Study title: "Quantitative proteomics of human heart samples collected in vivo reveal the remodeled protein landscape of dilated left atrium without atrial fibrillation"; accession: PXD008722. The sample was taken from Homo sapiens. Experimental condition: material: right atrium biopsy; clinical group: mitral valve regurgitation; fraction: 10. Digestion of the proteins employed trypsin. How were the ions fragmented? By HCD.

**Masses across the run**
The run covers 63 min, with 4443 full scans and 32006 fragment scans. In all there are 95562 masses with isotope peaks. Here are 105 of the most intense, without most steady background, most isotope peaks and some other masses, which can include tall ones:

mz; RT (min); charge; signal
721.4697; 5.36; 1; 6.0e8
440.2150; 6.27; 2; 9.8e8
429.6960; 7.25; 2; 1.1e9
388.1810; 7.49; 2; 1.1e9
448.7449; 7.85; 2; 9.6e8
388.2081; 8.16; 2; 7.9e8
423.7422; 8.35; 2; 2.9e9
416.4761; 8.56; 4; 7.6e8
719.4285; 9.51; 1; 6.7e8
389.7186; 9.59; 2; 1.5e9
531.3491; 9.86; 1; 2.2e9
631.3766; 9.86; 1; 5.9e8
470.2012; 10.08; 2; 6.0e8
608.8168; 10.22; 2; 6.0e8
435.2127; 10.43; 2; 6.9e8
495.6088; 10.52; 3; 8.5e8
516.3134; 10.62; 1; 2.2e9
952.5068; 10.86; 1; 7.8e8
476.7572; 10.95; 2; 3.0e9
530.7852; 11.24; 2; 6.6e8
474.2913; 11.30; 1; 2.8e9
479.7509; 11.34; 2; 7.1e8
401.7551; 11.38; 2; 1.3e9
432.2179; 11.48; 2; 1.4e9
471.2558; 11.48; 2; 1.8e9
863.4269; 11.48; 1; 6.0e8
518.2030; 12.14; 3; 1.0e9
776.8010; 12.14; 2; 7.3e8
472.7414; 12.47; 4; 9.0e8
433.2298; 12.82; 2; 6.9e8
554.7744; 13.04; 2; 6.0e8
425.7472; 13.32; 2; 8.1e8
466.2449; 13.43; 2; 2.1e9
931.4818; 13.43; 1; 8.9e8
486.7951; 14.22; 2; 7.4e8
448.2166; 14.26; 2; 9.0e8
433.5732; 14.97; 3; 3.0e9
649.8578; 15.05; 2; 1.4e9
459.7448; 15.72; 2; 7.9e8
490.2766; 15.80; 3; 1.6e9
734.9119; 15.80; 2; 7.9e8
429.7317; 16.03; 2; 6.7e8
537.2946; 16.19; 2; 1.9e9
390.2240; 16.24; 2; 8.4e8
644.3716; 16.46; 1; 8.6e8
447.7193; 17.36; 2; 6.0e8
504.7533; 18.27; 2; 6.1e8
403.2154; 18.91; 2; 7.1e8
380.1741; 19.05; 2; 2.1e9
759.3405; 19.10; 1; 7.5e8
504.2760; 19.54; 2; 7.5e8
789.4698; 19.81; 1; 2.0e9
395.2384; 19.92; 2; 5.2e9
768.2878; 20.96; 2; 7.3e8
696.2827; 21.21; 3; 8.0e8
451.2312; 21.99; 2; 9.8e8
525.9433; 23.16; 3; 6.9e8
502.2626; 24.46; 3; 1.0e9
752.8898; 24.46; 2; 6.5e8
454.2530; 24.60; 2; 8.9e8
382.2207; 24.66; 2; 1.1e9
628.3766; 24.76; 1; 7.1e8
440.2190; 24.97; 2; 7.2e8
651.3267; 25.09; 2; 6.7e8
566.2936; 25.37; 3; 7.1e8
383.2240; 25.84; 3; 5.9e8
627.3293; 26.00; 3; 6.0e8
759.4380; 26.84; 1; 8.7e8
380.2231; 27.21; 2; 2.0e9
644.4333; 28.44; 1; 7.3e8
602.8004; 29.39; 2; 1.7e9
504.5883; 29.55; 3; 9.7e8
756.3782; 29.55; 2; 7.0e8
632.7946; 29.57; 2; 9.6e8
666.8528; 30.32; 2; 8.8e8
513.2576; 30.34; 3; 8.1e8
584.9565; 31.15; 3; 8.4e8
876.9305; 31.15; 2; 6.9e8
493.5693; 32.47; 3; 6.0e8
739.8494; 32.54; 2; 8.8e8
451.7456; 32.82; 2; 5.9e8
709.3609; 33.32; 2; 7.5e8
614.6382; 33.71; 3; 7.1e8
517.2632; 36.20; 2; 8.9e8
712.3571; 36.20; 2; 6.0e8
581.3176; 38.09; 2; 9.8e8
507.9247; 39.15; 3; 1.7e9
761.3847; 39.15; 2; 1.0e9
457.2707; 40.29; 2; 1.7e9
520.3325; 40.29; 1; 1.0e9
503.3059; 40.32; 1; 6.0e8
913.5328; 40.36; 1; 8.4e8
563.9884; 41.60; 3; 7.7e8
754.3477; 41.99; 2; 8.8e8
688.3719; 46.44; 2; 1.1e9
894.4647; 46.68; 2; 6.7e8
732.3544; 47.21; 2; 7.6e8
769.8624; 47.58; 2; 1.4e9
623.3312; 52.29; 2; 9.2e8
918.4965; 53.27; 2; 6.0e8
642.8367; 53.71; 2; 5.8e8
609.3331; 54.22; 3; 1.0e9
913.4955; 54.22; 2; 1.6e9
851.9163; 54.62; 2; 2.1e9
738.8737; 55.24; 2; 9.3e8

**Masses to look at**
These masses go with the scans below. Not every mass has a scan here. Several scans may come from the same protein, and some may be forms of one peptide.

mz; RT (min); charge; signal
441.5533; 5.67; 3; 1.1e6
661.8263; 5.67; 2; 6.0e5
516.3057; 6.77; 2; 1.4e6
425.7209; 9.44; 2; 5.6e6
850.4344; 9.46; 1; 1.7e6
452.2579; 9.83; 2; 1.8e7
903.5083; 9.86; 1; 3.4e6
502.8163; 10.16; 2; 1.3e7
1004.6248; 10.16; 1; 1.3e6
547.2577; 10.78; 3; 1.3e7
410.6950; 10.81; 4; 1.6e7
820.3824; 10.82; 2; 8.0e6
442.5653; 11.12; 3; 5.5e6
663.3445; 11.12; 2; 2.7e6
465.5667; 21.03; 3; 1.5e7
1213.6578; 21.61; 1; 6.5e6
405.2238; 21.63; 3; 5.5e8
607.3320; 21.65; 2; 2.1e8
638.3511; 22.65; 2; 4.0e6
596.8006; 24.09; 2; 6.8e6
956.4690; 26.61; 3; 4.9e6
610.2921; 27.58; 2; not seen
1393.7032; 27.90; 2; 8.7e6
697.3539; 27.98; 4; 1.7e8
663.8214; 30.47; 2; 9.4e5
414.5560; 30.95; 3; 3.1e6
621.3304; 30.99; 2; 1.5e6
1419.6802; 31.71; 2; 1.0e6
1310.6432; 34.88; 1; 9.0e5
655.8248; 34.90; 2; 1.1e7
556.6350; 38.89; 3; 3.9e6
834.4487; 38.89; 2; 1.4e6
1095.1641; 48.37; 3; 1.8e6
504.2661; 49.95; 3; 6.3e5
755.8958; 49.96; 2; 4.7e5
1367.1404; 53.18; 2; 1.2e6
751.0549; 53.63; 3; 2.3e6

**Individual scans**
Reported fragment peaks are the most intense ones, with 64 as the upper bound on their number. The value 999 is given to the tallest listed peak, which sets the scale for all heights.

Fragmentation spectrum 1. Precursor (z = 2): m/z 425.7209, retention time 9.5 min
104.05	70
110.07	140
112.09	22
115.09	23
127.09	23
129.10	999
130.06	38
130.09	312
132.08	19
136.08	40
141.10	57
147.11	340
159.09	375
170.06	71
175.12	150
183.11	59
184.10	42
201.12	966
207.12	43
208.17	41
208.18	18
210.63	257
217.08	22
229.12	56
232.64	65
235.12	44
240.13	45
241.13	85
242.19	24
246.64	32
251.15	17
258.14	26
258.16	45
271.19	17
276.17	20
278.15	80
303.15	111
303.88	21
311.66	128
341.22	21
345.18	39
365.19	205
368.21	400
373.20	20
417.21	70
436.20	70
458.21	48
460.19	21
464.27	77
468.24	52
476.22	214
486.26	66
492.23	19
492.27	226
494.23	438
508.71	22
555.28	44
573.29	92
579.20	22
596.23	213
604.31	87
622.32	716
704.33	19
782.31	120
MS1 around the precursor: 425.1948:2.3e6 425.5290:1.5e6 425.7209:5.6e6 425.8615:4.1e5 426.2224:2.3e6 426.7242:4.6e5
Fragment matches:
y1 +K	147.11
y2 +M	278.15
y3 +S	365.19
y4 +E	494.23
y5 +K	622.32
y5²⁺	311.66
y6²⁺ +L	368.21
b2 +DL	229.12
b4 +KE	486.26
b5 +S	573.29
b6 +M	704.33
y1-H2O	129.10
y1-NH3	130.09
y4-H2O	476.22
y5-H2O	604.31
y5-NH3²⁺	303.15
b4-H2O	468.24
b4-NH3²⁺	235.12
b5-H2O	555.28
a2	201.12
parent-NH3²⁺	417.21
ES internal	217.08
KE-H2O internal	240.13
LK internal	242.19
KE internal	258.14
KES internal	345.18
Imm-M	104.05
Call: DLKESMK (prob. 0.99)
Protein: RNA-binding protein RO60 (RO60, P10155) (or a close relative)

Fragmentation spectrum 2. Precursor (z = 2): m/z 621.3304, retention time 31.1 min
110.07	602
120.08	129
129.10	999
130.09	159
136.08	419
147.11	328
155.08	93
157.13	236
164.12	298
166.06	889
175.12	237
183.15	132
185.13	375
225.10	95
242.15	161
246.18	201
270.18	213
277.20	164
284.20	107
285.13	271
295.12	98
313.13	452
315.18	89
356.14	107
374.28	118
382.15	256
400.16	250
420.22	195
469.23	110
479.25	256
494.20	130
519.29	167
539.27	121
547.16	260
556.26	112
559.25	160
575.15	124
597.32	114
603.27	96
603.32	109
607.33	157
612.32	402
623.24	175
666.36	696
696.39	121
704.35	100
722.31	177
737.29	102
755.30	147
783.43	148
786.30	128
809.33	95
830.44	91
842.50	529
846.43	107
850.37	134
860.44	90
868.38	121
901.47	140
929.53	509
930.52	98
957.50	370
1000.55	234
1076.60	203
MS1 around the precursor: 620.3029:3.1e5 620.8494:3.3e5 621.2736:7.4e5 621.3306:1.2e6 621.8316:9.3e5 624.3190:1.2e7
Fragment matches:
y1 +K	147.11
y2 +V	246.18
y3 +K	374.28
y7	842.50
y8 +S	929.53
y9 +F	1076.60
b1 +[Formyl]-H	166.06
b2 +F	313.13
b3 +S	400.16
b6 +PEE	755.30
b7 +L	868.38
y1-H2O	129.10
y1-NH3	130.09
b2-H2O	295.12
b3-H2O	382.15
b6-H2O	737.29
b7-H2O	850.37
b9-H2O²⁺	539.27
a2	285.13
parent-H2O²⁺	612.32
PEE internal	356.14
PEEL internal	469.23
PEELK internal	597.32
PEELKV internal	696.39
Imm-H	110.07
Imm-F	120.08
Call: [Formyl]-HFSPEELKVK (prob. 0.85); else anything else (prob. 0.15)
Protein: Alpha-crystallin B chain (CRYAB, P02511)

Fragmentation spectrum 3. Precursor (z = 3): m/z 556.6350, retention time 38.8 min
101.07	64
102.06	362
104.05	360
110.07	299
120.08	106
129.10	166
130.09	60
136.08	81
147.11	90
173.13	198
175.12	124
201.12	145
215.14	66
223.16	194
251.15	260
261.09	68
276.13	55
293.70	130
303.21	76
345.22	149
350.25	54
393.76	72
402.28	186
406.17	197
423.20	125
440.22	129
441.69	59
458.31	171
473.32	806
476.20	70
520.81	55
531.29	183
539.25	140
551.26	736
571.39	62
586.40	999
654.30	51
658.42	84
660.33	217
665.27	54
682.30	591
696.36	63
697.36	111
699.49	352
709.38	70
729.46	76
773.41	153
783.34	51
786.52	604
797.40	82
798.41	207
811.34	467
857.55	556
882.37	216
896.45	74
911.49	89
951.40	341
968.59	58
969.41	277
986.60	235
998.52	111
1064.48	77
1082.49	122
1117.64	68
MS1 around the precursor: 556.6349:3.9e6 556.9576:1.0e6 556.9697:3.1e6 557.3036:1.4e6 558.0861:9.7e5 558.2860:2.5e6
Fragment matches:
y1 +K	147.11
y2 +R	303.21
y3 +V	402.28
y4 +A	473.32
y5 +L	586.40
y5²⁺	293.70
y6 +L	699.49
y6²⁺	350.25
y7 +S	786.52
y7²⁺	393.76
y8 +A	857.55
y9 +E	986.60
y10 +M	1117.64
y13²⁺ +GDQ	709.38
b2 +HL	251.15
b4 +GD	423.20
b5 +Q	551.26
b5²⁺	276.13
b6 +M	682.30
b7 +E	811.34
b7²⁺	406.17
b8 +A	882.37
b8²⁺	441.69
b9 +S	969.41
b10 +L	1082.49
y1-H2O	129.10
y1-NH3	130.09
y9-H2O	968.59
b6-NH3	665.27
b9-H2O	951.40
b9-H2O²⁺	476.20
b10-H2O	1064.48
a2	223.16
a6	654.30
a7	783.34
SL-CO internal	173.13
SL internal	201.12
ME internal	261.09
Imm-Q	101.07
Imm-E	102.06
Imm-M	104.05
Imm-H	110.07
Call: HLGDQMEASLLAVRK (prob. 0.99)
Protein: FYVE and coiled-coil domain-containing protein 1 (FYCO1, Q9BQS8)

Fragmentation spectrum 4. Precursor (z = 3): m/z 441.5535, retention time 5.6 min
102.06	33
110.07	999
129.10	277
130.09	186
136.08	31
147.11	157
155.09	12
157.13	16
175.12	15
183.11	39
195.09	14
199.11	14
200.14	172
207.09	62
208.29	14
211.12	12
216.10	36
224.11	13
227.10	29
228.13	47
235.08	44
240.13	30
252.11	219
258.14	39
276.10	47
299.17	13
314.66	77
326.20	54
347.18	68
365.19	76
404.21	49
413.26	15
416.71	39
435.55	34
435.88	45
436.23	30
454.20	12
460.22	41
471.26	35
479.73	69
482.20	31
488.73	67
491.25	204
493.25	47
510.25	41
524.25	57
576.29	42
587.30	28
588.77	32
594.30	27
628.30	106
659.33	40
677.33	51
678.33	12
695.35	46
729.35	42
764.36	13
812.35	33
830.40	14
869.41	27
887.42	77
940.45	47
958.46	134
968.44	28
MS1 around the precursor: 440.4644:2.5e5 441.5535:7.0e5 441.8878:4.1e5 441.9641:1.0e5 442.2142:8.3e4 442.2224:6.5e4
Fragment matches:
y1 +K	147.11
y4 +GAE	404.21
y5 +S	491.25
y6 +H	628.30
y6²⁺	314.66
y7 +T	729.35
y8 +T	830.40
y9 +G	887.42
y10 +A	958.46
y10²⁺	479.73
b2 +HN	252.11
b3 +I	365.19
b4 +A	436.23
b5 +G	493.25
b6 +T	594.30
b7 +T	695.35
b8²⁺ +H	416.71
b9²⁺ +S	460.22
b10²⁺ +G	488.73
b11²⁺ +A	524.25
b12²⁺ +E	588.77
y1-H2O	129.10
y1-NH3	130.09
y2-H2O	258.14
y9-H2O	869.41
y10-H2O	940.45
b2-NH3	235.08
b3-H2O	347.18
b6-H2O	576.29
b7-H2O	677.33
a2	224.11
parent-H2O³⁺	435.55
parent-NH3³⁺	435.88
NI-CO internal	200.14
SGA internal	216.10
NI internal	228.13
NIA internal	299.17
Imm-E	102.06
Imm-H	110.07
Call: HNIAGTTHSGAEK (prob. 0.99)
Protein: Tyrosine-protein phosphatase non-receptor type 12 (PTPN12, Q05209)

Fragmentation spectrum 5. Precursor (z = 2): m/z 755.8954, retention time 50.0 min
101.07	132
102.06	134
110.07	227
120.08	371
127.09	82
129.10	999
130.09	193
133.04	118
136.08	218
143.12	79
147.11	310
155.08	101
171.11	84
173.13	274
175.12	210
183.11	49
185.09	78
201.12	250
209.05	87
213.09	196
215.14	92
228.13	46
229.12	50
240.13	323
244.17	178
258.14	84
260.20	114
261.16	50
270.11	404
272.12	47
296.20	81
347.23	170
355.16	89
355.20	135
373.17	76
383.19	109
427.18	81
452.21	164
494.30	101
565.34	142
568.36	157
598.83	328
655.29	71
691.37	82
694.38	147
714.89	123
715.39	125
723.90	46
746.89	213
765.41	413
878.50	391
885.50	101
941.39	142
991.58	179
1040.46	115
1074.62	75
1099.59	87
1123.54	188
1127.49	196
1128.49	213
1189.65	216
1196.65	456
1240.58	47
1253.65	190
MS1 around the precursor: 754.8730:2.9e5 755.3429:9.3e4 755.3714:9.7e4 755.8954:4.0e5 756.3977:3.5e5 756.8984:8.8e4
Fragment matches:
y1 +K	147.11
y2 +L	260.20
y3 +S	347.23
y4 +F	494.30
y5 +A	565.34
y6 +E	694.38
y7 +A	765.41
y8 +L	878.50
y9 +L	991.58
y11 +DM[Oxidation]	1253.65
y12²⁺ +K	691.37
b2 +EK	258.14
b3 +D	373.17
y1-H2O	129.10
y1-NH3	130.09
y10-CH4SO	1074.62
y11-CH4SO	1189.65
b2-H2O	240.13
b3-H2O	355.16
a1	102.06
parent-CH4SO²⁺	723.90
parent-H2O²⁺	746.89
AEA internal	272.12
Imm-F	120.08
Call: EKDM[Oxidation]LLAEAFSLK (prob. 0.99)
Protein: Unconventional myosin-XVIIIa (MYO18A, Q92614)

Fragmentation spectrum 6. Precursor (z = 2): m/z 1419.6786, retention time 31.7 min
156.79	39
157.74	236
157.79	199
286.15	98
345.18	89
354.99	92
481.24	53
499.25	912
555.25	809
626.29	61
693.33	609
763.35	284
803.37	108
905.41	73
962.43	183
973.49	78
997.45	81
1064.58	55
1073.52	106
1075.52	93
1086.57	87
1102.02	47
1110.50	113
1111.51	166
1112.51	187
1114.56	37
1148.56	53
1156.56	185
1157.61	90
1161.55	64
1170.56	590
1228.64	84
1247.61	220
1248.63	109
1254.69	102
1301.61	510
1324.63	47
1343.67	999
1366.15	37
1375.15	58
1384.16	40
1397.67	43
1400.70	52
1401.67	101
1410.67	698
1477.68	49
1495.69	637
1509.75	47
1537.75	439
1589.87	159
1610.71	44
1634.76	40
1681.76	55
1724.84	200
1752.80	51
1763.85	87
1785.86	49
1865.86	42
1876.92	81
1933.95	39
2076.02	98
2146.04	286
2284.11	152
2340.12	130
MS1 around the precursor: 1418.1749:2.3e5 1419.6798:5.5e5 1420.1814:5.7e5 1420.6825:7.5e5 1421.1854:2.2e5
Fragment matches:
y4	345.18
y6 +PG	499.25
y8 +GH	693.33
y10 +PD	905.41
y11 +G	962.43
y12 +L	1075.52
y14 +PE	1301.61
y16 +GH	1495.69
y17 +D	1610.71
y18 +A	1681.76
y19 +A	1752.80
y20 +L	1865.86
y22 +PI	2076.02
y24 +AH	2284.11
b2 +RE	286.15
b5 +GPD	555.25
b6 +A	626.29
b7 +H	763.35
b9 +PI	973.49
b10 +L	1086.57
b11 +A	1157.61
b12 +A	1228.64
b13 +D	1343.67
b14 +G	1400.70
b15 +H	1537.75
b17 +PE	1763.85
b18 +L	1876.92
b19 +G	1933.95
b21 +PD	2146.04
b21²⁺	1073.52
b22²⁺ +G	1102.02
b23 +H	2340.12
b23²⁺	1170.56
b27²⁺	1324.63
b28²⁺ +T	1375.15
y6-H2O	481.24
y16-H2O	1477.68
b23-H2O²⁺	1161.55
b28-H2O²⁺	1366.15
a15	1509.75
parent-H2O²⁺	1410.67
Call: REGPDAHPILAADGHPELGPDGHPGPGTA (prob. 0.99)
Protein: Integrin alpha-7 (ITGA7, Q13683)

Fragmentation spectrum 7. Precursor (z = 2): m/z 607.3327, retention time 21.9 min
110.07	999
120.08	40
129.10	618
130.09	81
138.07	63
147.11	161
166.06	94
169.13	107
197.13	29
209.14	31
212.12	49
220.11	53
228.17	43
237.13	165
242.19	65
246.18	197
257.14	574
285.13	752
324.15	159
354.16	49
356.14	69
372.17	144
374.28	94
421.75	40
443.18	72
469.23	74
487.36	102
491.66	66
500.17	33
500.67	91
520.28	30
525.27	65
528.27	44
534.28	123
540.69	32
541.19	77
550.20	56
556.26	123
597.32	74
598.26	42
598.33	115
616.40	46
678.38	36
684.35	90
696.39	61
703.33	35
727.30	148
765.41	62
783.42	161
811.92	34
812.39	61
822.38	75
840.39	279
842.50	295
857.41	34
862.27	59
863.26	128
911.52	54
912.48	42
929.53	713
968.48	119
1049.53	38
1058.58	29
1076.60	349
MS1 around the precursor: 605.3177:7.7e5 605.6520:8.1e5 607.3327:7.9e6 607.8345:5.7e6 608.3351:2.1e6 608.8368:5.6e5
Against scan 2, the neutral mass is about 28.00 Da lighter. The peaks in common include that scan's y1, y2, y3, y7, y8 and y9. Shifted by that mass: that scan's b2 to 285.13, b3 to 372.17, b6 to 727.30, b7 to 840.39.
Fragment matches:
y1 +K	147.11
y2 +V	246.18
y3 +K	374.28
y4 +L	487.36
y5 +E	616.40
y7 +PE	842.50
y7²⁺	421.75
y8 +S	929.53
y9 +F	1076.60
b2 +HF	285.13
b3 +S	372.17
b5 +PE	598.26
b6 +E	727.30
b7 +L	840.39
b8 +K	968.48
b9²⁺ +V	534.28
y1-H2O	129.10
y1-NH3	130.09
y2-H2O	228.17
y8-H2O	911.52
y9-H2O	1058.58
b3-H2O	354.16
b7-H2O	822.38
b9-H2O	1049.53
b9-H2O²⁺	525.27
a2	257.14
a7	812.39
parent-H2O²⁺	598.33
LK internal	242.19
PEE internal	356.14
SPEE internal	443.18
PEEL internal	469.23
PEELK internal	597.32
PEELKV internal	696.39
Imm-H	110.07
Imm-F	120.08
Call: HFSPEELKVK (prob. 0.99)
Protein: Alpha-crystallin B chain (CRYAB, P02511)

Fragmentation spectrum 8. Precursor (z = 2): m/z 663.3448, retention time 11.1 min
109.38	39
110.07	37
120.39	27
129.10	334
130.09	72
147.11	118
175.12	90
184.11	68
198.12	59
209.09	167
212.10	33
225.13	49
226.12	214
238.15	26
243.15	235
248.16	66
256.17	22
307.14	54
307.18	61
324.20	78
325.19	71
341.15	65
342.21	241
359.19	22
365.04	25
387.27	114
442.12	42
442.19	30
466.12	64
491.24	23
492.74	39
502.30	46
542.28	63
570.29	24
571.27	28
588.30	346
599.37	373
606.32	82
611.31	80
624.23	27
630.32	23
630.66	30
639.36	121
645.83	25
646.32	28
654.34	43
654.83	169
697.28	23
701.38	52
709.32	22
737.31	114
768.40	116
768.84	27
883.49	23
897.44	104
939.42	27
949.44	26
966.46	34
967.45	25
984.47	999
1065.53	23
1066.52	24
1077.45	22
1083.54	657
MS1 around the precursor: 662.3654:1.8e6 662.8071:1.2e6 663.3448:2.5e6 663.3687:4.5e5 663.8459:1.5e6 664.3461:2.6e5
Fragment matches:
y1 +R	175.12
y3 +VL	387.27
y4 +D	502.30
y5 +H	639.36
y6 +E	768.40
y7 +E	897.44
y8 +S	984.47
y8²⁺	492.74
y9 +V	1083.54
y9²⁺	542.28
y10²⁺ +K	606.32
b2 +NK	243.15
b3 +V	342.21
b8	939.42
y8-H2O	966.46
y8-NH3	967.45
y9-H2O	1065.53
y9-NH3	1066.52
b2-H2O	225.13
b2-NH3	226.12
b3-H2O	324.20
b3-NH3	325.19
parent-H2O²⁺	654.34
parent-NH3²⁺	654.83
Imm-H	110.07
Call: NKVSEEHDVLR (prob. 0.99)
Protein: Hematopoietic lineage cell-specific protein (HCLS1, P14317)

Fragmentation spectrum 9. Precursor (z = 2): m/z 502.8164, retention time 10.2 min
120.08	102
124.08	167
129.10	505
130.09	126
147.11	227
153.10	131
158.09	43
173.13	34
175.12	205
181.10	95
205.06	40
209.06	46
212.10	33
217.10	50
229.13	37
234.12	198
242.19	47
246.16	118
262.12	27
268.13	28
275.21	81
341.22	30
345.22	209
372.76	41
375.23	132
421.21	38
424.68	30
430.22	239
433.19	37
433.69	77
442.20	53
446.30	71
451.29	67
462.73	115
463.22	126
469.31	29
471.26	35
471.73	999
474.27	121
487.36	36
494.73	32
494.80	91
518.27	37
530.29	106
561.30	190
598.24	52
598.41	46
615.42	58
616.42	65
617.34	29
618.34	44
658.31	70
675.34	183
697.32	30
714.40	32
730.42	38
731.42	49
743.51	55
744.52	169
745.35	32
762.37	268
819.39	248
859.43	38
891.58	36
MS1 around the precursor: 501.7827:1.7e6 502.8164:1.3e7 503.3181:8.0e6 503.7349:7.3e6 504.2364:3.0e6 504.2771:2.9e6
Fragment matches:
y1 +K	147.11
y2 +K	275.21
y4 +VL	487.36
y5 +Q	615.42
y6 +K	743.51
b2 +NF	262.12
b4 +KQ	518.27
b5 +V	617.34
b6 +L	730.42
y1-H2O	129.10
y1-NH3	130.09
a2	234.12
Imm-F	120.08
Call: NFKQVLKK (prob. 0.90)
Protein: Calsequestrin-2 (CASQ2, O14958)

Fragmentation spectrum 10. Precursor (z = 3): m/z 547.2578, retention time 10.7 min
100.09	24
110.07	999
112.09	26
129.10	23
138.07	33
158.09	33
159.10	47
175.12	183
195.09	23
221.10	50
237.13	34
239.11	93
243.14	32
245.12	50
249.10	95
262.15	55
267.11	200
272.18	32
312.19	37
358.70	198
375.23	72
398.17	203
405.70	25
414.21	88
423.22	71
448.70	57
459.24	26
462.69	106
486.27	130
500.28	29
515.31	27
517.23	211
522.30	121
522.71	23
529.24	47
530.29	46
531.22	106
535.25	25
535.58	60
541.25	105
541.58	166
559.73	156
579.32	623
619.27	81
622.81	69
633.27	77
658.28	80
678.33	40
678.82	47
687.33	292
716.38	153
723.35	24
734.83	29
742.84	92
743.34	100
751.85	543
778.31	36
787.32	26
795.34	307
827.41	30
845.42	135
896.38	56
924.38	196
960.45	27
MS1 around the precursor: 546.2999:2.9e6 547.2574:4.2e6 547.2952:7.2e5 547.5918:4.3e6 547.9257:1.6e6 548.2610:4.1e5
Fragment matches:
y1 +R	175.12
y2 +S	262.15
y3 +I	375.23
y4 +F	522.30
y5 +G	579.32
y6 +H	716.38
y6²⁺	358.70
y7 +E	845.42
y7²⁺	423.22
y8 +D	960.45
y10²⁺ +RQ	622.81
y11²⁺ +E	687.33
y12²⁺ +E	751.85
b2 +HE	267.11
b6	795.34
b6²⁺	398.17
b7 +E	924.38
b7²⁺	462.69
b8²⁺ +H	531.22
b9²⁺ +G	559.73
b10²⁺ +F	633.27
y1-NH3	158.09
y2-NH3	245.12
y7-H2O	827.41
y7-H2O²⁺	414.21
y11-H2O²⁺	678.33
y11-NH3²⁺	678.82
y12-H2O²⁺	742.84
y12-NH3²⁺	743.34
b2-H2O	249.10
b6-NH3	778.31
b8-NH3²⁺	522.71
a2	239.11
a7	896.38
parent-H2O³⁺	541.25
parent-NH3³⁺	541.58
HG internal	195.09
ERQD internal	529.24
Imm-H	110.07
Imm-R-NH3	112.09
Call: HEERQDEHGFISR (prob. 0.99)
Protein: Alpha-crystallin B chain (CRYAB, P02511)

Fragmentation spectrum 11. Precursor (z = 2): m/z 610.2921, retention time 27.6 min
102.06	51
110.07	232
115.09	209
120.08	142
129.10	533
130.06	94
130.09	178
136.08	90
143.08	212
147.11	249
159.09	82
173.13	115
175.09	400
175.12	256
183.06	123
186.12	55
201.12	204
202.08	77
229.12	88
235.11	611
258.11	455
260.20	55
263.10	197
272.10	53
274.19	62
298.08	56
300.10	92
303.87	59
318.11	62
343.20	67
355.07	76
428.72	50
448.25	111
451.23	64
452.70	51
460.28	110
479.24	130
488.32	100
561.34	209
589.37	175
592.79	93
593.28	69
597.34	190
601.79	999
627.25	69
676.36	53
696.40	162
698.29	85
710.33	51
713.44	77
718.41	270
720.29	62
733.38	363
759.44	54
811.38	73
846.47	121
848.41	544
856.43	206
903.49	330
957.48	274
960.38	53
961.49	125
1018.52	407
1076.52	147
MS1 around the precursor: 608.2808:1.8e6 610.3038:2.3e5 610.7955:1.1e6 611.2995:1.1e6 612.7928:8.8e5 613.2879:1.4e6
Fragment matches:
y1 +K	147.11
y2 +L	260.20
y4 +Q[Deamidated]A	460.28
y5 +H	597.34
y6 +V	696.40
y7 +C[Carbamidomethyl]	856.43
y7²⁺	428.72
y8 +T	957.48
y8²⁺	479.24
b2 +DF	263.10
b8	960.38
y1-H2O	129.10
y1-NH3	130.09
a2	235.11
HQ[Deamidated]AL internal	451.23
Imm-H	110.07
Imm-F	120.08
Call: DFTC[Carbamidomethyl]VHQ[Deamidated]ALK (prob. 0.98)
Protein: Plasma protease C1 inhibitor (SERPING1, P05155)

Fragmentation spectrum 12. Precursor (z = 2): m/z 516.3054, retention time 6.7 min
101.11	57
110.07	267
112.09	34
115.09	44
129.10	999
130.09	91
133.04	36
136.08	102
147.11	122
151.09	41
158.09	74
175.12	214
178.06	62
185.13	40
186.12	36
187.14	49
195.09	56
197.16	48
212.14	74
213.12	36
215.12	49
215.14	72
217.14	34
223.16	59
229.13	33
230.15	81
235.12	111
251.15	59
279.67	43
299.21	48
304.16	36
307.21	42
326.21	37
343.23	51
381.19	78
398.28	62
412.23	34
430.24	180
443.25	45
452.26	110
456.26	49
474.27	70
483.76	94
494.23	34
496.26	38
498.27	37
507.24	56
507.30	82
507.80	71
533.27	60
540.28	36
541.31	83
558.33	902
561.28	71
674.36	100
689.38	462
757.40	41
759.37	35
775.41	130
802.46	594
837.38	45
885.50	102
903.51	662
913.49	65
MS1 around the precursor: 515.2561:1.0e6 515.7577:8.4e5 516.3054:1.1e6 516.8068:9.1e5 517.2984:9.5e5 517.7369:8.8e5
Fragment matches:
y1 +K	147.11
y5	558.33
y5²⁺	279.67
y6 +M	689.38
y7 +I	802.46
y8 +T	903.51
y8²⁺	452.26
b2 +KT	230.15
b3 +I	343.23
b4 +M	474.27
b8	885.50
b8²⁺	443.25
y1-H2O	129.10
y1-NH3	130.09
y5-NH3	541.31
b2-H2O	212.14
b2-NH3	213.12
b3-NH3	326.21
b4-H2O	456.26
b4-NH3²⁺	229.13
a1	101.11
parent-H2O²⁺	507.30
parent-NH3²⁺	507.80
TI-CO internal	187.14
TI internal	215.14
PGTR internal	412.23
Imm-R-NH3	112.09
Call: KTIMPGTRK (prob. 0.99)
Protein: Four and a half LIM domains protein 2 (FHL2, Q14192)

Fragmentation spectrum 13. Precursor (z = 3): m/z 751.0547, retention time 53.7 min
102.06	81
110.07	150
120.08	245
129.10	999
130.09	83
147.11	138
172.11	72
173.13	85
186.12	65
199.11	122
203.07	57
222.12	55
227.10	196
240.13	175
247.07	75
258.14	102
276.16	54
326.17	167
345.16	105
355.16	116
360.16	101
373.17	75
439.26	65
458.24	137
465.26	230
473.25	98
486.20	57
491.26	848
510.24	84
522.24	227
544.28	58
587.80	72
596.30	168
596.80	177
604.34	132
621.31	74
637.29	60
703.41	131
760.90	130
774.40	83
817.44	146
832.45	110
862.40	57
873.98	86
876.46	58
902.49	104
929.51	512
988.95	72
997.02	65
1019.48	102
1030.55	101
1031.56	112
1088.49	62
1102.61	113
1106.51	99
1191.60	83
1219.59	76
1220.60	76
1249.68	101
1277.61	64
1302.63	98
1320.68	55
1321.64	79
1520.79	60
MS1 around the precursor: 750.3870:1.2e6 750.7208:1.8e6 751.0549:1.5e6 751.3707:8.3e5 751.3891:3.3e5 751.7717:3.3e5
Fragment matches:
y1 +K	147.11
y2 +E	276.16
y6	774.40
y7 +K	902.49
y9 +SL	1102.61
y10 +F	1249.68
y13 +AEA	1520.79
y13²⁺	760.90
y14²⁺ +L	817.44
y15²⁺ +L	873.98
y17²⁺ +DM	997.02
b2 +EK	258.14
b3 +D	373.17
y1-H2O	129.10
y1-NH3	130.09
b2-H2O	240.13
b3-H2O	355.16
b4-H2O	486.20
a1	102.06
DML internal	360.16
Imm-F	120.08
Call: EKDMLLAEAFSLKQQLEEK as its M+1 isotope (prob. 0.90)
Protein: Unconventional myosin-XVIIIa (MYO18A, Q92614)

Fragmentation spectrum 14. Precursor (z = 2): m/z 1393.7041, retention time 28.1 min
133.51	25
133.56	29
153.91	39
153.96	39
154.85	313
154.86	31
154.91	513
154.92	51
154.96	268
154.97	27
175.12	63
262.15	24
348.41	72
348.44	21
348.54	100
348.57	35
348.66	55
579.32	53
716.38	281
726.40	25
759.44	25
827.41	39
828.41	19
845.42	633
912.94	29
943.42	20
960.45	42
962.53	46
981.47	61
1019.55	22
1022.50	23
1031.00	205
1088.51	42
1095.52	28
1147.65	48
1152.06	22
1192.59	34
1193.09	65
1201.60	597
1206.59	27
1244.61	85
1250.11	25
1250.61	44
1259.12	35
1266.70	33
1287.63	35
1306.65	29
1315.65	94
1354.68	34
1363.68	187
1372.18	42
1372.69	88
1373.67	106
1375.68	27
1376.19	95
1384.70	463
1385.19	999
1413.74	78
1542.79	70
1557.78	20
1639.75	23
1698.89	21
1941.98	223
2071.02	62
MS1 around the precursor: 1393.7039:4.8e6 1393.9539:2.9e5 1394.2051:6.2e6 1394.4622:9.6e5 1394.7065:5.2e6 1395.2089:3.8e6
Against scan 10, the neutral mass is about 1146.64 Da heavier. Recurring here: scan 10's y1, y2, y5, y6, y7 and y8. Shifted by that mass, divided by the ion's charge: that scan's b2 to 1413.74 (b13 here), b6 to 1941.98 (b17 here), b7 to 2071.02 (b18 here), b10²⁺ to 1206.59 (b21²⁺ here).
Fragment matches:
y1 +R	175.12
y2 +S	262.15
y5 +GFI	579.32
y6 +H	716.38
y7 +E	845.42
y8 +D	960.45
y9 +Q	1088.51
y10 +R	1244.61
y13 +HEE	1639.75
y15²⁺ +GK	912.94
y16²⁺ +H	981.47
y17²⁺ +V	1031.00
y18²⁺ +E	1095.52
y19²⁺ +I	1152.06
y20²⁺ +V	1201.60
y21²⁺ +D	1259.12
y22²⁺ +G	1287.63
b7	726.40
b9 +VH	962.53
b10 +G	1019.55
b11 +K	1147.65
b13 +HE	1413.74
b14 +E	1542.79
b15 +R	1698.89
b17 +QD	1941.98
b18 +E	2071.02
b21²⁺ +HGF	1206.59
b23²⁺ +IS	1306.65
y7-H2O	827.41
y8-NH3	943.42
y17-NH3²⁺	1022.50
y20-H2O²⁺	1192.59
y20-NH3²⁺	1193.09
y21-H2O²⁺	1250.11
y21-NH3²⁺	1250.61
b12-H2O	1266.70
parent-H2O²⁺	1384.70
parent-NH3²⁺	1385.19
Call: VLGDVIEVHGKHEERQDEHGFISR (prob. 0.99)
Protein: Alpha-crystallin B chain (CRYAB, P02511)

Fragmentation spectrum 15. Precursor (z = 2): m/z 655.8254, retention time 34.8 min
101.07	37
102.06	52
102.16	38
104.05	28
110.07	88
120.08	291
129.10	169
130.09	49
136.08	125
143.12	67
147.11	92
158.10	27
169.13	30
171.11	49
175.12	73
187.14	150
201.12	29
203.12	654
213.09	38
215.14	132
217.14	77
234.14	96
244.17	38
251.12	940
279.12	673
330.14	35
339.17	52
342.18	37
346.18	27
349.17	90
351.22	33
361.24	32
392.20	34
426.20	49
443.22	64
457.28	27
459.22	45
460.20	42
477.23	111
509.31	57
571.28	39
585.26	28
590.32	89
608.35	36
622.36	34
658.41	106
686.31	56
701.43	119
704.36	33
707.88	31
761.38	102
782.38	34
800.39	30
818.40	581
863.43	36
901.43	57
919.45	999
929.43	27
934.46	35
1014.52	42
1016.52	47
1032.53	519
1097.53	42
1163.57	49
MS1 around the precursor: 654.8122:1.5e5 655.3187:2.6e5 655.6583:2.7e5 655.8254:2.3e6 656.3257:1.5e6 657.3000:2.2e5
Fragment matches:
y1 +K	147.11
y2 +S	234.14
y3 +D	349.17
y4 +Q	477.23
y5 +L	590.32
y6 +N	704.36
y7 +G	761.38
y8 +G	818.40
y9 +T	919.45
y10 +I	1032.53
y11 +M	1163.57
b2 +FM	279.12
b3 +I	392.20
y1-H2O	129.10
y1-NH3	130.09
y4-H2O	459.22
y8-H2O	800.39
y10-H2O	1014.52
a2	251.12
IT-CO internal	187.14
IT internal	215.14
TGGN internal	330.14
GGNL internal	342.18
MIT internal	346.18
Imm-Q	101.07
Imm-M	104.05
Imm-F	120.08
Call: FMITGGNLQDSK (prob. 0.99)
Protein: Deoxyribonuclease TATDN1 (TATDN1, Q6P1N9)

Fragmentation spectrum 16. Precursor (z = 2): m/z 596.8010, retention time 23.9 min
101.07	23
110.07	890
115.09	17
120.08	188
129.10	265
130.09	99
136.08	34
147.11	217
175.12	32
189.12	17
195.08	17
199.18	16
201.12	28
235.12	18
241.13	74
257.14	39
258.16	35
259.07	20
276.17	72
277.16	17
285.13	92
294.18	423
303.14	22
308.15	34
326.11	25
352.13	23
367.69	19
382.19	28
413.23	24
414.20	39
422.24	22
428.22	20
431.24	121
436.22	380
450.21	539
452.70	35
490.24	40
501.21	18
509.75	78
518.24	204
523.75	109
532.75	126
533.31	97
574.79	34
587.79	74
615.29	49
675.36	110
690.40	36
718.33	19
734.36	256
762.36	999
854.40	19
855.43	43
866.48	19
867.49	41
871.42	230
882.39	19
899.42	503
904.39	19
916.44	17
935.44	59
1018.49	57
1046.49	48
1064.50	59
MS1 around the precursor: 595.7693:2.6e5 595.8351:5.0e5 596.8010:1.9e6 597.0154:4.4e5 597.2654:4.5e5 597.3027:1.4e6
Fragment matches:
y1 +K	147.11
y2 +F	294.18
y3 +H	431.24
y5 +PF	675.36
y7 +ME	935.44
b2 +TR	258.16
b4 +ME	518.24
b5 +P	615.29
b5²⁺	308.15
b6 +F	762.36
b7 +H	899.42
b7²⁺	450.21
b8 +F	1046.49
b8²⁺	523.75
y1-H2O	129.10
y1-NH3	130.09
y2-H2O	276.17
y2-NH3	277.16
y3-H2O	413.23
b2-NH3	241.13
b4-NH3	501.21
b7-NH3	882.39
a4	490.24
a6	734.36
a7	871.42
a8	1018.49
parent-H2O²⁺	587.79
FH-CO internal	257.14
FH internal	285.13
PFH internal	382.19
Imm-H	110.07
Imm-F	120.08
Call: TRMEPFHFK (prob. 0.99)
Protein: Plasma protease C1 inhibitor (SERPING1, P05155)

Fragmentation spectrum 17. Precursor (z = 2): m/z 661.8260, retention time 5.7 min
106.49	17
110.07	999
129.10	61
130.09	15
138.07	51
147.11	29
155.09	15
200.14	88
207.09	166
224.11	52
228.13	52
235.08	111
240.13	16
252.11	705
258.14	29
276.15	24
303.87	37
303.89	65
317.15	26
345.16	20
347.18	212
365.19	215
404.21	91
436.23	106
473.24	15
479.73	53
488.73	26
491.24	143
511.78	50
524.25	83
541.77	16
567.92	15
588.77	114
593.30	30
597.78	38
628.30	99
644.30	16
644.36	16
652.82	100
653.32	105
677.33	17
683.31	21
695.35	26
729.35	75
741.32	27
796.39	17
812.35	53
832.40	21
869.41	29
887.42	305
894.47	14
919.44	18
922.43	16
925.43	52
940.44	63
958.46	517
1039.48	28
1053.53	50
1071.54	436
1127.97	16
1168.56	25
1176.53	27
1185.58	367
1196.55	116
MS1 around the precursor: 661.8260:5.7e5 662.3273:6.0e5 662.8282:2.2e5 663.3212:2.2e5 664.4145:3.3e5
The same neutral mass as scan 4, at another charge and at about the same time. Shared peaks include scan 4's y1, y4, y5, y6, y7, y9, y10 and y10²⁺.
Fragment matches:
y1 +K	147.11
y2 +E	276.15
y4 +GA	404.21
y5 +S	491.24
y6 +H	628.30
y7 +T	729.35
y9 +GT	887.42
y10 +A	958.46
y10²⁺	479.73
y11 +I	1071.54
y12 +N	1185.58
y12²⁺	593.30
b2 +HN	252.11
b3 +I	365.19
b4 +A	436.23
b7 +GTT	695.35
b8 +H	832.40
b9 +S	919.44
b10²⁺ +G	488.73
b11²⁺ +A	524.25
b12 +E	1176.53
b12²⁺	588.77
y1-H2O	129.10
y1-NH3	130.09
y2-H2O	258.14
y5-H2O	473.24
y9-H2O	869.41
y10-H2O	940.44
y11-H2O	1053.53
y12-NH3	1168.56
b2-NH3	235.08
b3-H2O	347.18
b7-H2O	677.33
a2	224.11
parent-H2O²⁺	652.82
parent-NH3²⁺	653.32
NI-CO internal	200.14
NI internal	228.13
Imm-H	110.07
Call: HNIAGTTHSGAEK (prob. 0.99)
Protein: Tyrosine-protein phosphatase non-receptor type 12 (PTPN12, Q05209)

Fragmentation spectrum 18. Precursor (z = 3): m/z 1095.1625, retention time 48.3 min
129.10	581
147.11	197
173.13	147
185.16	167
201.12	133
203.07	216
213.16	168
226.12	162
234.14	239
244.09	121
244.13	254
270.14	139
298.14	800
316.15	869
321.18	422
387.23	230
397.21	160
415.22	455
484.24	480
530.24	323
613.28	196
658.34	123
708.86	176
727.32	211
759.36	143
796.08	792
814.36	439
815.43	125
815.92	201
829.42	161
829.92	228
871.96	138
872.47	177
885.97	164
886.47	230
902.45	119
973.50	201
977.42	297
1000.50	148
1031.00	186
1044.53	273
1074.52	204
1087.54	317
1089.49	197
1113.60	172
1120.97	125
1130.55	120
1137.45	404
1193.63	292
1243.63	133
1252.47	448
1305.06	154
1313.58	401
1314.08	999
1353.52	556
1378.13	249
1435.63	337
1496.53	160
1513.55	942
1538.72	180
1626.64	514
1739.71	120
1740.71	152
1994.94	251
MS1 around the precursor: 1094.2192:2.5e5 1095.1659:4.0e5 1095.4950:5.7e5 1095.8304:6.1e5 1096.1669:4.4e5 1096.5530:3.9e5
Fragment matches:
y1 +K	147.11
y2 +S	234.14
y3 +S	321.18
y4 +Y	484.24
y5 +E	613.28
y6 +N	727.32
y7 +S	814.36
y8 +Y	977.42
y9 +C[Carbamidomethyl]	1137.45
y10 +D	1252.47
y11 +T	1353.52
y12 +C[Carbamidomethyl]	1513.55
y13 +L	1626.64
y14 +L	1739.71
y22²⁺	1313.58
b2 +N[Deamidated]S	203.07
b3 +L	316.15
b4 +V	415.22
b5 +D	530.24
b6 +K	658.34
b8 +PF	902.45
b9 +A	973.50
b10 +A	1044.53
b13²⁺ +KED	708.86
b15²⁺ +QL	829.42
b16²⁺ +L	885.97
y1-H2O	129.10
y12-NH3	1496.53
y22-NH3²⁺	1305.06
b3-H2O	298.14
b4-H2O	397.21
a4	387.23
parent-NH3³⁺	1089.49
SL-CO internal	173.13
LV-CO internal	185.16
SL internal	201.12
LV internal	213.16
DQ internal	244.09
DK internal	244.13
b15²⁺ 13C	829.92
b16²⁺ 13C	886.47
y22²⁺ 13C	1314.08
y14 13C	1740.71
Call: N[Deamidated]SLVDKPFAAKEDQLLC[Carbamidomethyl]TDC[Carbamidomethyl]YSNEYSSK (prob. 0.98)
Protein: Four and a half LIM domains protein 2 (FHL2, Q14192)

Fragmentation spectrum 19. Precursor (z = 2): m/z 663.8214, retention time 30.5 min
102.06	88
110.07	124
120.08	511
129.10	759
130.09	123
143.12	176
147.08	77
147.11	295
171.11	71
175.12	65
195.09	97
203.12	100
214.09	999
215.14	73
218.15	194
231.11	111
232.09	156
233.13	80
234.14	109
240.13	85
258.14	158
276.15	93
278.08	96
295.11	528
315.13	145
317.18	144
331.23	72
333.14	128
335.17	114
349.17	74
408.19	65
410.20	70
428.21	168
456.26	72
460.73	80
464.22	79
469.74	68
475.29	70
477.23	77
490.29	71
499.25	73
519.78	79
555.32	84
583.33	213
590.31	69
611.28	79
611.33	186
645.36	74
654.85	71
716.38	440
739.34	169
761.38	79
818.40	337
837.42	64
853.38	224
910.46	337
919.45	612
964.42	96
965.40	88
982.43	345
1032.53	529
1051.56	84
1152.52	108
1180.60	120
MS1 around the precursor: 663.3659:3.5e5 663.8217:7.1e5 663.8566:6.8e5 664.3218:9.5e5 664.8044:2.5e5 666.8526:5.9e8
Against scan 15, this peptide measures about 15.99 Da heavier. Shared peaks include scan 15's y2, y3, y4, y5, y7, y8, y9 and y10. Moved by the same mass: scan 15's b2 to 295.11, b3 to 408.19.
Fragment matches:
y1 +K	147.11
y2 +S	234.14
y3 +D	349.17
y4 +Q	477.23
y5 +L	590.31
y7 +GN	761.38
y8 +G	818.40
y9 +T	919.45
y10 +I	1032.53
b2 +FM[Oxidation]	295.11
b3 +I	408.19
y1-H2O	129.10
y1-NH3	130.09
b2-CH4SO	231.11
Imm-F	120.08
Call: FM[Oxidation]ITGGNLQDSK (prob. 0.99)
Protein: Deoxyribonuclease TATDN1 (TATDN1, Q6P1N9)

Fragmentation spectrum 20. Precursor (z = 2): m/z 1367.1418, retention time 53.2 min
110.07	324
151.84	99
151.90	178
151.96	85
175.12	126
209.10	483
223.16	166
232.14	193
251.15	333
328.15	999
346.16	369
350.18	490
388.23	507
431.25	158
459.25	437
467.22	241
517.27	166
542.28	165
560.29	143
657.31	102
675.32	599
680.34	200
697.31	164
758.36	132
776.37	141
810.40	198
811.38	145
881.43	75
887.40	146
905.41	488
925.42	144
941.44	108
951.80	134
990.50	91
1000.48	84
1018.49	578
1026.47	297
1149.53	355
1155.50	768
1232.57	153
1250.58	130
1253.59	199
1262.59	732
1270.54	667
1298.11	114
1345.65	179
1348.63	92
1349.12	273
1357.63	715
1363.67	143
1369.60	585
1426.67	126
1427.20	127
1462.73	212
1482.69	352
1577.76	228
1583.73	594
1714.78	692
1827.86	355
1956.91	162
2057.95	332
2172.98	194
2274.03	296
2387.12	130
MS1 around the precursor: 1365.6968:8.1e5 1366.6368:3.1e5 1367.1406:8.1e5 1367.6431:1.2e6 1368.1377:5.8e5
Fragment matches:
y1 +R	175.12
y2 +G	232.14
y4 +GV	388.23
y5 +E	517.27
y6 +Y	680.34
y7 +M	811.38
y8 +N	925.42
y9 +T	1026.47
y10 +E	1155.50
y11 +D	1270.54
y12 +V	1369.60
y13 +L	1482.69
y14 +T	1583.73
y15 +M	1714.78
y16 +I	1827.86
y17 +E	1956.91
y18 +T	2057.95
y19 +D	2172.98
y20 +T	2274.03
y21 +L	2387.12
y22²⁺ +H	1262.59
y23²⁺ +A	1298.11
b2 +HA	209.10
b3 +H	346.16
b4 +L	459.25
b5 +T	560.29
b6 +D	675.32
b7 +T	776.37
b8 +E	905.41
b9 +I	1018.49
b10 +M	1149.53
b11 +T	1250.58
b12 +L	1363.67
b13 +V	1462.73
b14 +D	1577.76
y22-H2O²⁺	1253.59
b3-H2O	328.15
b5-H2O	542.28
b6-H2O	657.31
b7-H2O	758.36
b8-H2O	887.40
b9-H2O	1000.48
b11-H2O	1232.57
b12-H2O	1345.65
a4	431.25
a9	990.50
parent-H2O²⁺	1357.63
HL-CO internal	223.16
HL internal	251.15
HLTD internal	467.22
Imm-H	110.07
Call: HAHLTDTEIMTLVDETNMYEGVGR as its M+1 isotope (prob. 0.99)
Protein: Prefoldin subunit 1 (PFDN1, O60925)

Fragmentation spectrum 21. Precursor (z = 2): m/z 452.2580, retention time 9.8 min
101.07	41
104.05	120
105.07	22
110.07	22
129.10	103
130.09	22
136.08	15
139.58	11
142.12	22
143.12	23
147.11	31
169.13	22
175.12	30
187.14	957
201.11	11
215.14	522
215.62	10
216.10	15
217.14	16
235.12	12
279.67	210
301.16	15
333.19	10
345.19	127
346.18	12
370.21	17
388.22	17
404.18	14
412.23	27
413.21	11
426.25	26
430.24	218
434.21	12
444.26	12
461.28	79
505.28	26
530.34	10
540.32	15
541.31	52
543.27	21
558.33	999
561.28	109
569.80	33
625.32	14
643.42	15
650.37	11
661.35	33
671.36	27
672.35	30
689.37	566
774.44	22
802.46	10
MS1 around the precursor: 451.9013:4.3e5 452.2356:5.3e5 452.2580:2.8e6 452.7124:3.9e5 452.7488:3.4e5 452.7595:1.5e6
Relative to scan 12, this peptide measures about 128.09 Da lighter. Recurring here: scan 12's y1, y5, y5²⁺, y6 and y7. Shifted by that mass: scan 12's b3 to 215.14 (b2 here), b4 to 346.18 (b3 here).
Fragment matches:
y1 +K	147.11
y4 +GTR	461.28
y5 +P	558.33
y5²⁺	279.67
y6 +M	689.37
y6²⁺	345.19
y7 +I	802.46
b2 +TI	215.14
b3 +M	346.18
y1-H2O	129.10
y1-NH3	130.09
y4-NH3	444.26
y5-H2O	540.32
y5-NH3	541.31
y6-H2O	671.36
y6-NH3	672.35
a2	187.14
PGTR internal	412.23
Imm-M	104.05
Call: TIMPGTRK (prob. 0.99)
Protein: Four and a half LIM domains protein 2 (FHL2, Q14192)

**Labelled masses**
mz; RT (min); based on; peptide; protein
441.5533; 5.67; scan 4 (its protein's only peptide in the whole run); HNIAGTTHSGAEK; PTPN12 (rests on one peptide)
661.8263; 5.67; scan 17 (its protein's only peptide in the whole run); HNIAGTTHSGAEK; PTPN12 (rests on one peptide)
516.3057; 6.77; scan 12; KTIMPGTRK; FHL2
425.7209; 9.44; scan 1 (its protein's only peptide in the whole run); DLKESMK; RO60 (or a close relative) (rests on one peptide)
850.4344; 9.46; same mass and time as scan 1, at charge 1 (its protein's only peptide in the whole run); DLKESMK; RO60 (or a close relative) (rests on one peptide)
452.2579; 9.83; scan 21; TIMPGTRK; FHL2
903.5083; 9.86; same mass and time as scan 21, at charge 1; TIMPGTRK; FHL2
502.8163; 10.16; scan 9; NFKQVLKK; CASQ2
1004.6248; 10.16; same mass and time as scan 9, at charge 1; NFKQVLKK; CASQ2
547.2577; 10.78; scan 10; HEERQDEHGFISR; CRYAB
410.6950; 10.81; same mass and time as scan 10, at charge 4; HEERQDEHGFISR; CRYAB
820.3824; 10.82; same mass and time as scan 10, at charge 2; HEERQDEHGFISR; CRYAB
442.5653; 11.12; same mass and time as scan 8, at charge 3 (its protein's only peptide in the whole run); NKVSEEHDVLR; HCLS1 (rests on one peptide)
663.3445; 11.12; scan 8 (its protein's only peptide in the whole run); NKVSEEHDVLR; HCLS1 (rests on one peptide)
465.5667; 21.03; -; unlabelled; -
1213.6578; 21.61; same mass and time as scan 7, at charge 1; HFSPEELKVK; CRYAB
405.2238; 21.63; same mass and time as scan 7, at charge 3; HFSPEELKVK; CRYAB
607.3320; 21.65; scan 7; HFSPEELKVK; CRYAB
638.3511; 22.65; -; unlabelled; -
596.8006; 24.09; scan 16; TRMEPFHFK; SERPING1
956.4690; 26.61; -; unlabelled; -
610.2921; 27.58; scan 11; DFTC[Carbamidomethyl]VHQ[Deamidated]ALK; SERPING1
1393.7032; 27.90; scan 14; VLGDVIEVHGKHEERQDEHGFISR; CRYAB
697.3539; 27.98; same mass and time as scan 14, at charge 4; VLGDVIEVHGKHEERQDEHGFISR; CRYAB
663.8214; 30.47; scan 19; FM[Oxidation]ITGGNLQDSK; TATDN1
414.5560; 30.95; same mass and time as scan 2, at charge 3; [Formyl]-HFSPEELKVK; CRYAB
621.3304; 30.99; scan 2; [Formyl]-HFSPEELKVK; CRYAB
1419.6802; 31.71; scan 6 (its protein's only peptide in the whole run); REGPDAHPILAADGHPELGPDGHPGPGTA; ITGA7 (rests on one peptide)
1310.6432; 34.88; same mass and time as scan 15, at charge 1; FMITGGNLQDSK; TATDN1
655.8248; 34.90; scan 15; FMITGGNLQDSK; TATDN1
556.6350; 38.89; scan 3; HLGDQMEASLLAVRK; FYCO1
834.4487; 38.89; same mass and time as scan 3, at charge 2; HLGDQMEASLLAVRK; FYCO1
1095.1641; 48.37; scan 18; N[Deamidated]SLVDKPFAAKEDQLLC[Carbamidomethyl]TDC[Carbamidomethyl]YSNEYSSK; FHL2
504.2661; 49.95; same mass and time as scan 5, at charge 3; EKDM[Oxidation]LLAEAFSLK; MYO18A
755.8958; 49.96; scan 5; EKDM[Oxidation]LLAEAFSLK; MYO18A
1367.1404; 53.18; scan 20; HAHLTDTEIMTLVDETNMYEGVGR as its M+1 isotope; PFDN1
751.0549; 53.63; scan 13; EKDMLLAEAFSLKQQLEEK as its M+1 isotope; MYO18A

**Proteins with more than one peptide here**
- Scans 2, 7, 10 and 14: 3 peptides of Alpha-crystallin B chain (CRYAB, P02511). These scans cover residues 83-116 of its 175 residues.
- Scans 5 and 13: 2 peptides of Unconventional myosin-XVIIIa (MYO18A, Q92614). These scans cover residues 1487-1505 of its 2054 residues.
- Scans 11 and 16: 2 peptides of Plasma protease C1 inhibitor (SERPING1, P05155). These scans cover residues 202-211 and 308-316 of its 500 residues.
- Scans 12, 18 and 21: 3 peptides of Four and a half LIM domains protein 2 (FHL2, Q14192). These scans cover residues 73-100 and 106-114 of its 279 residues.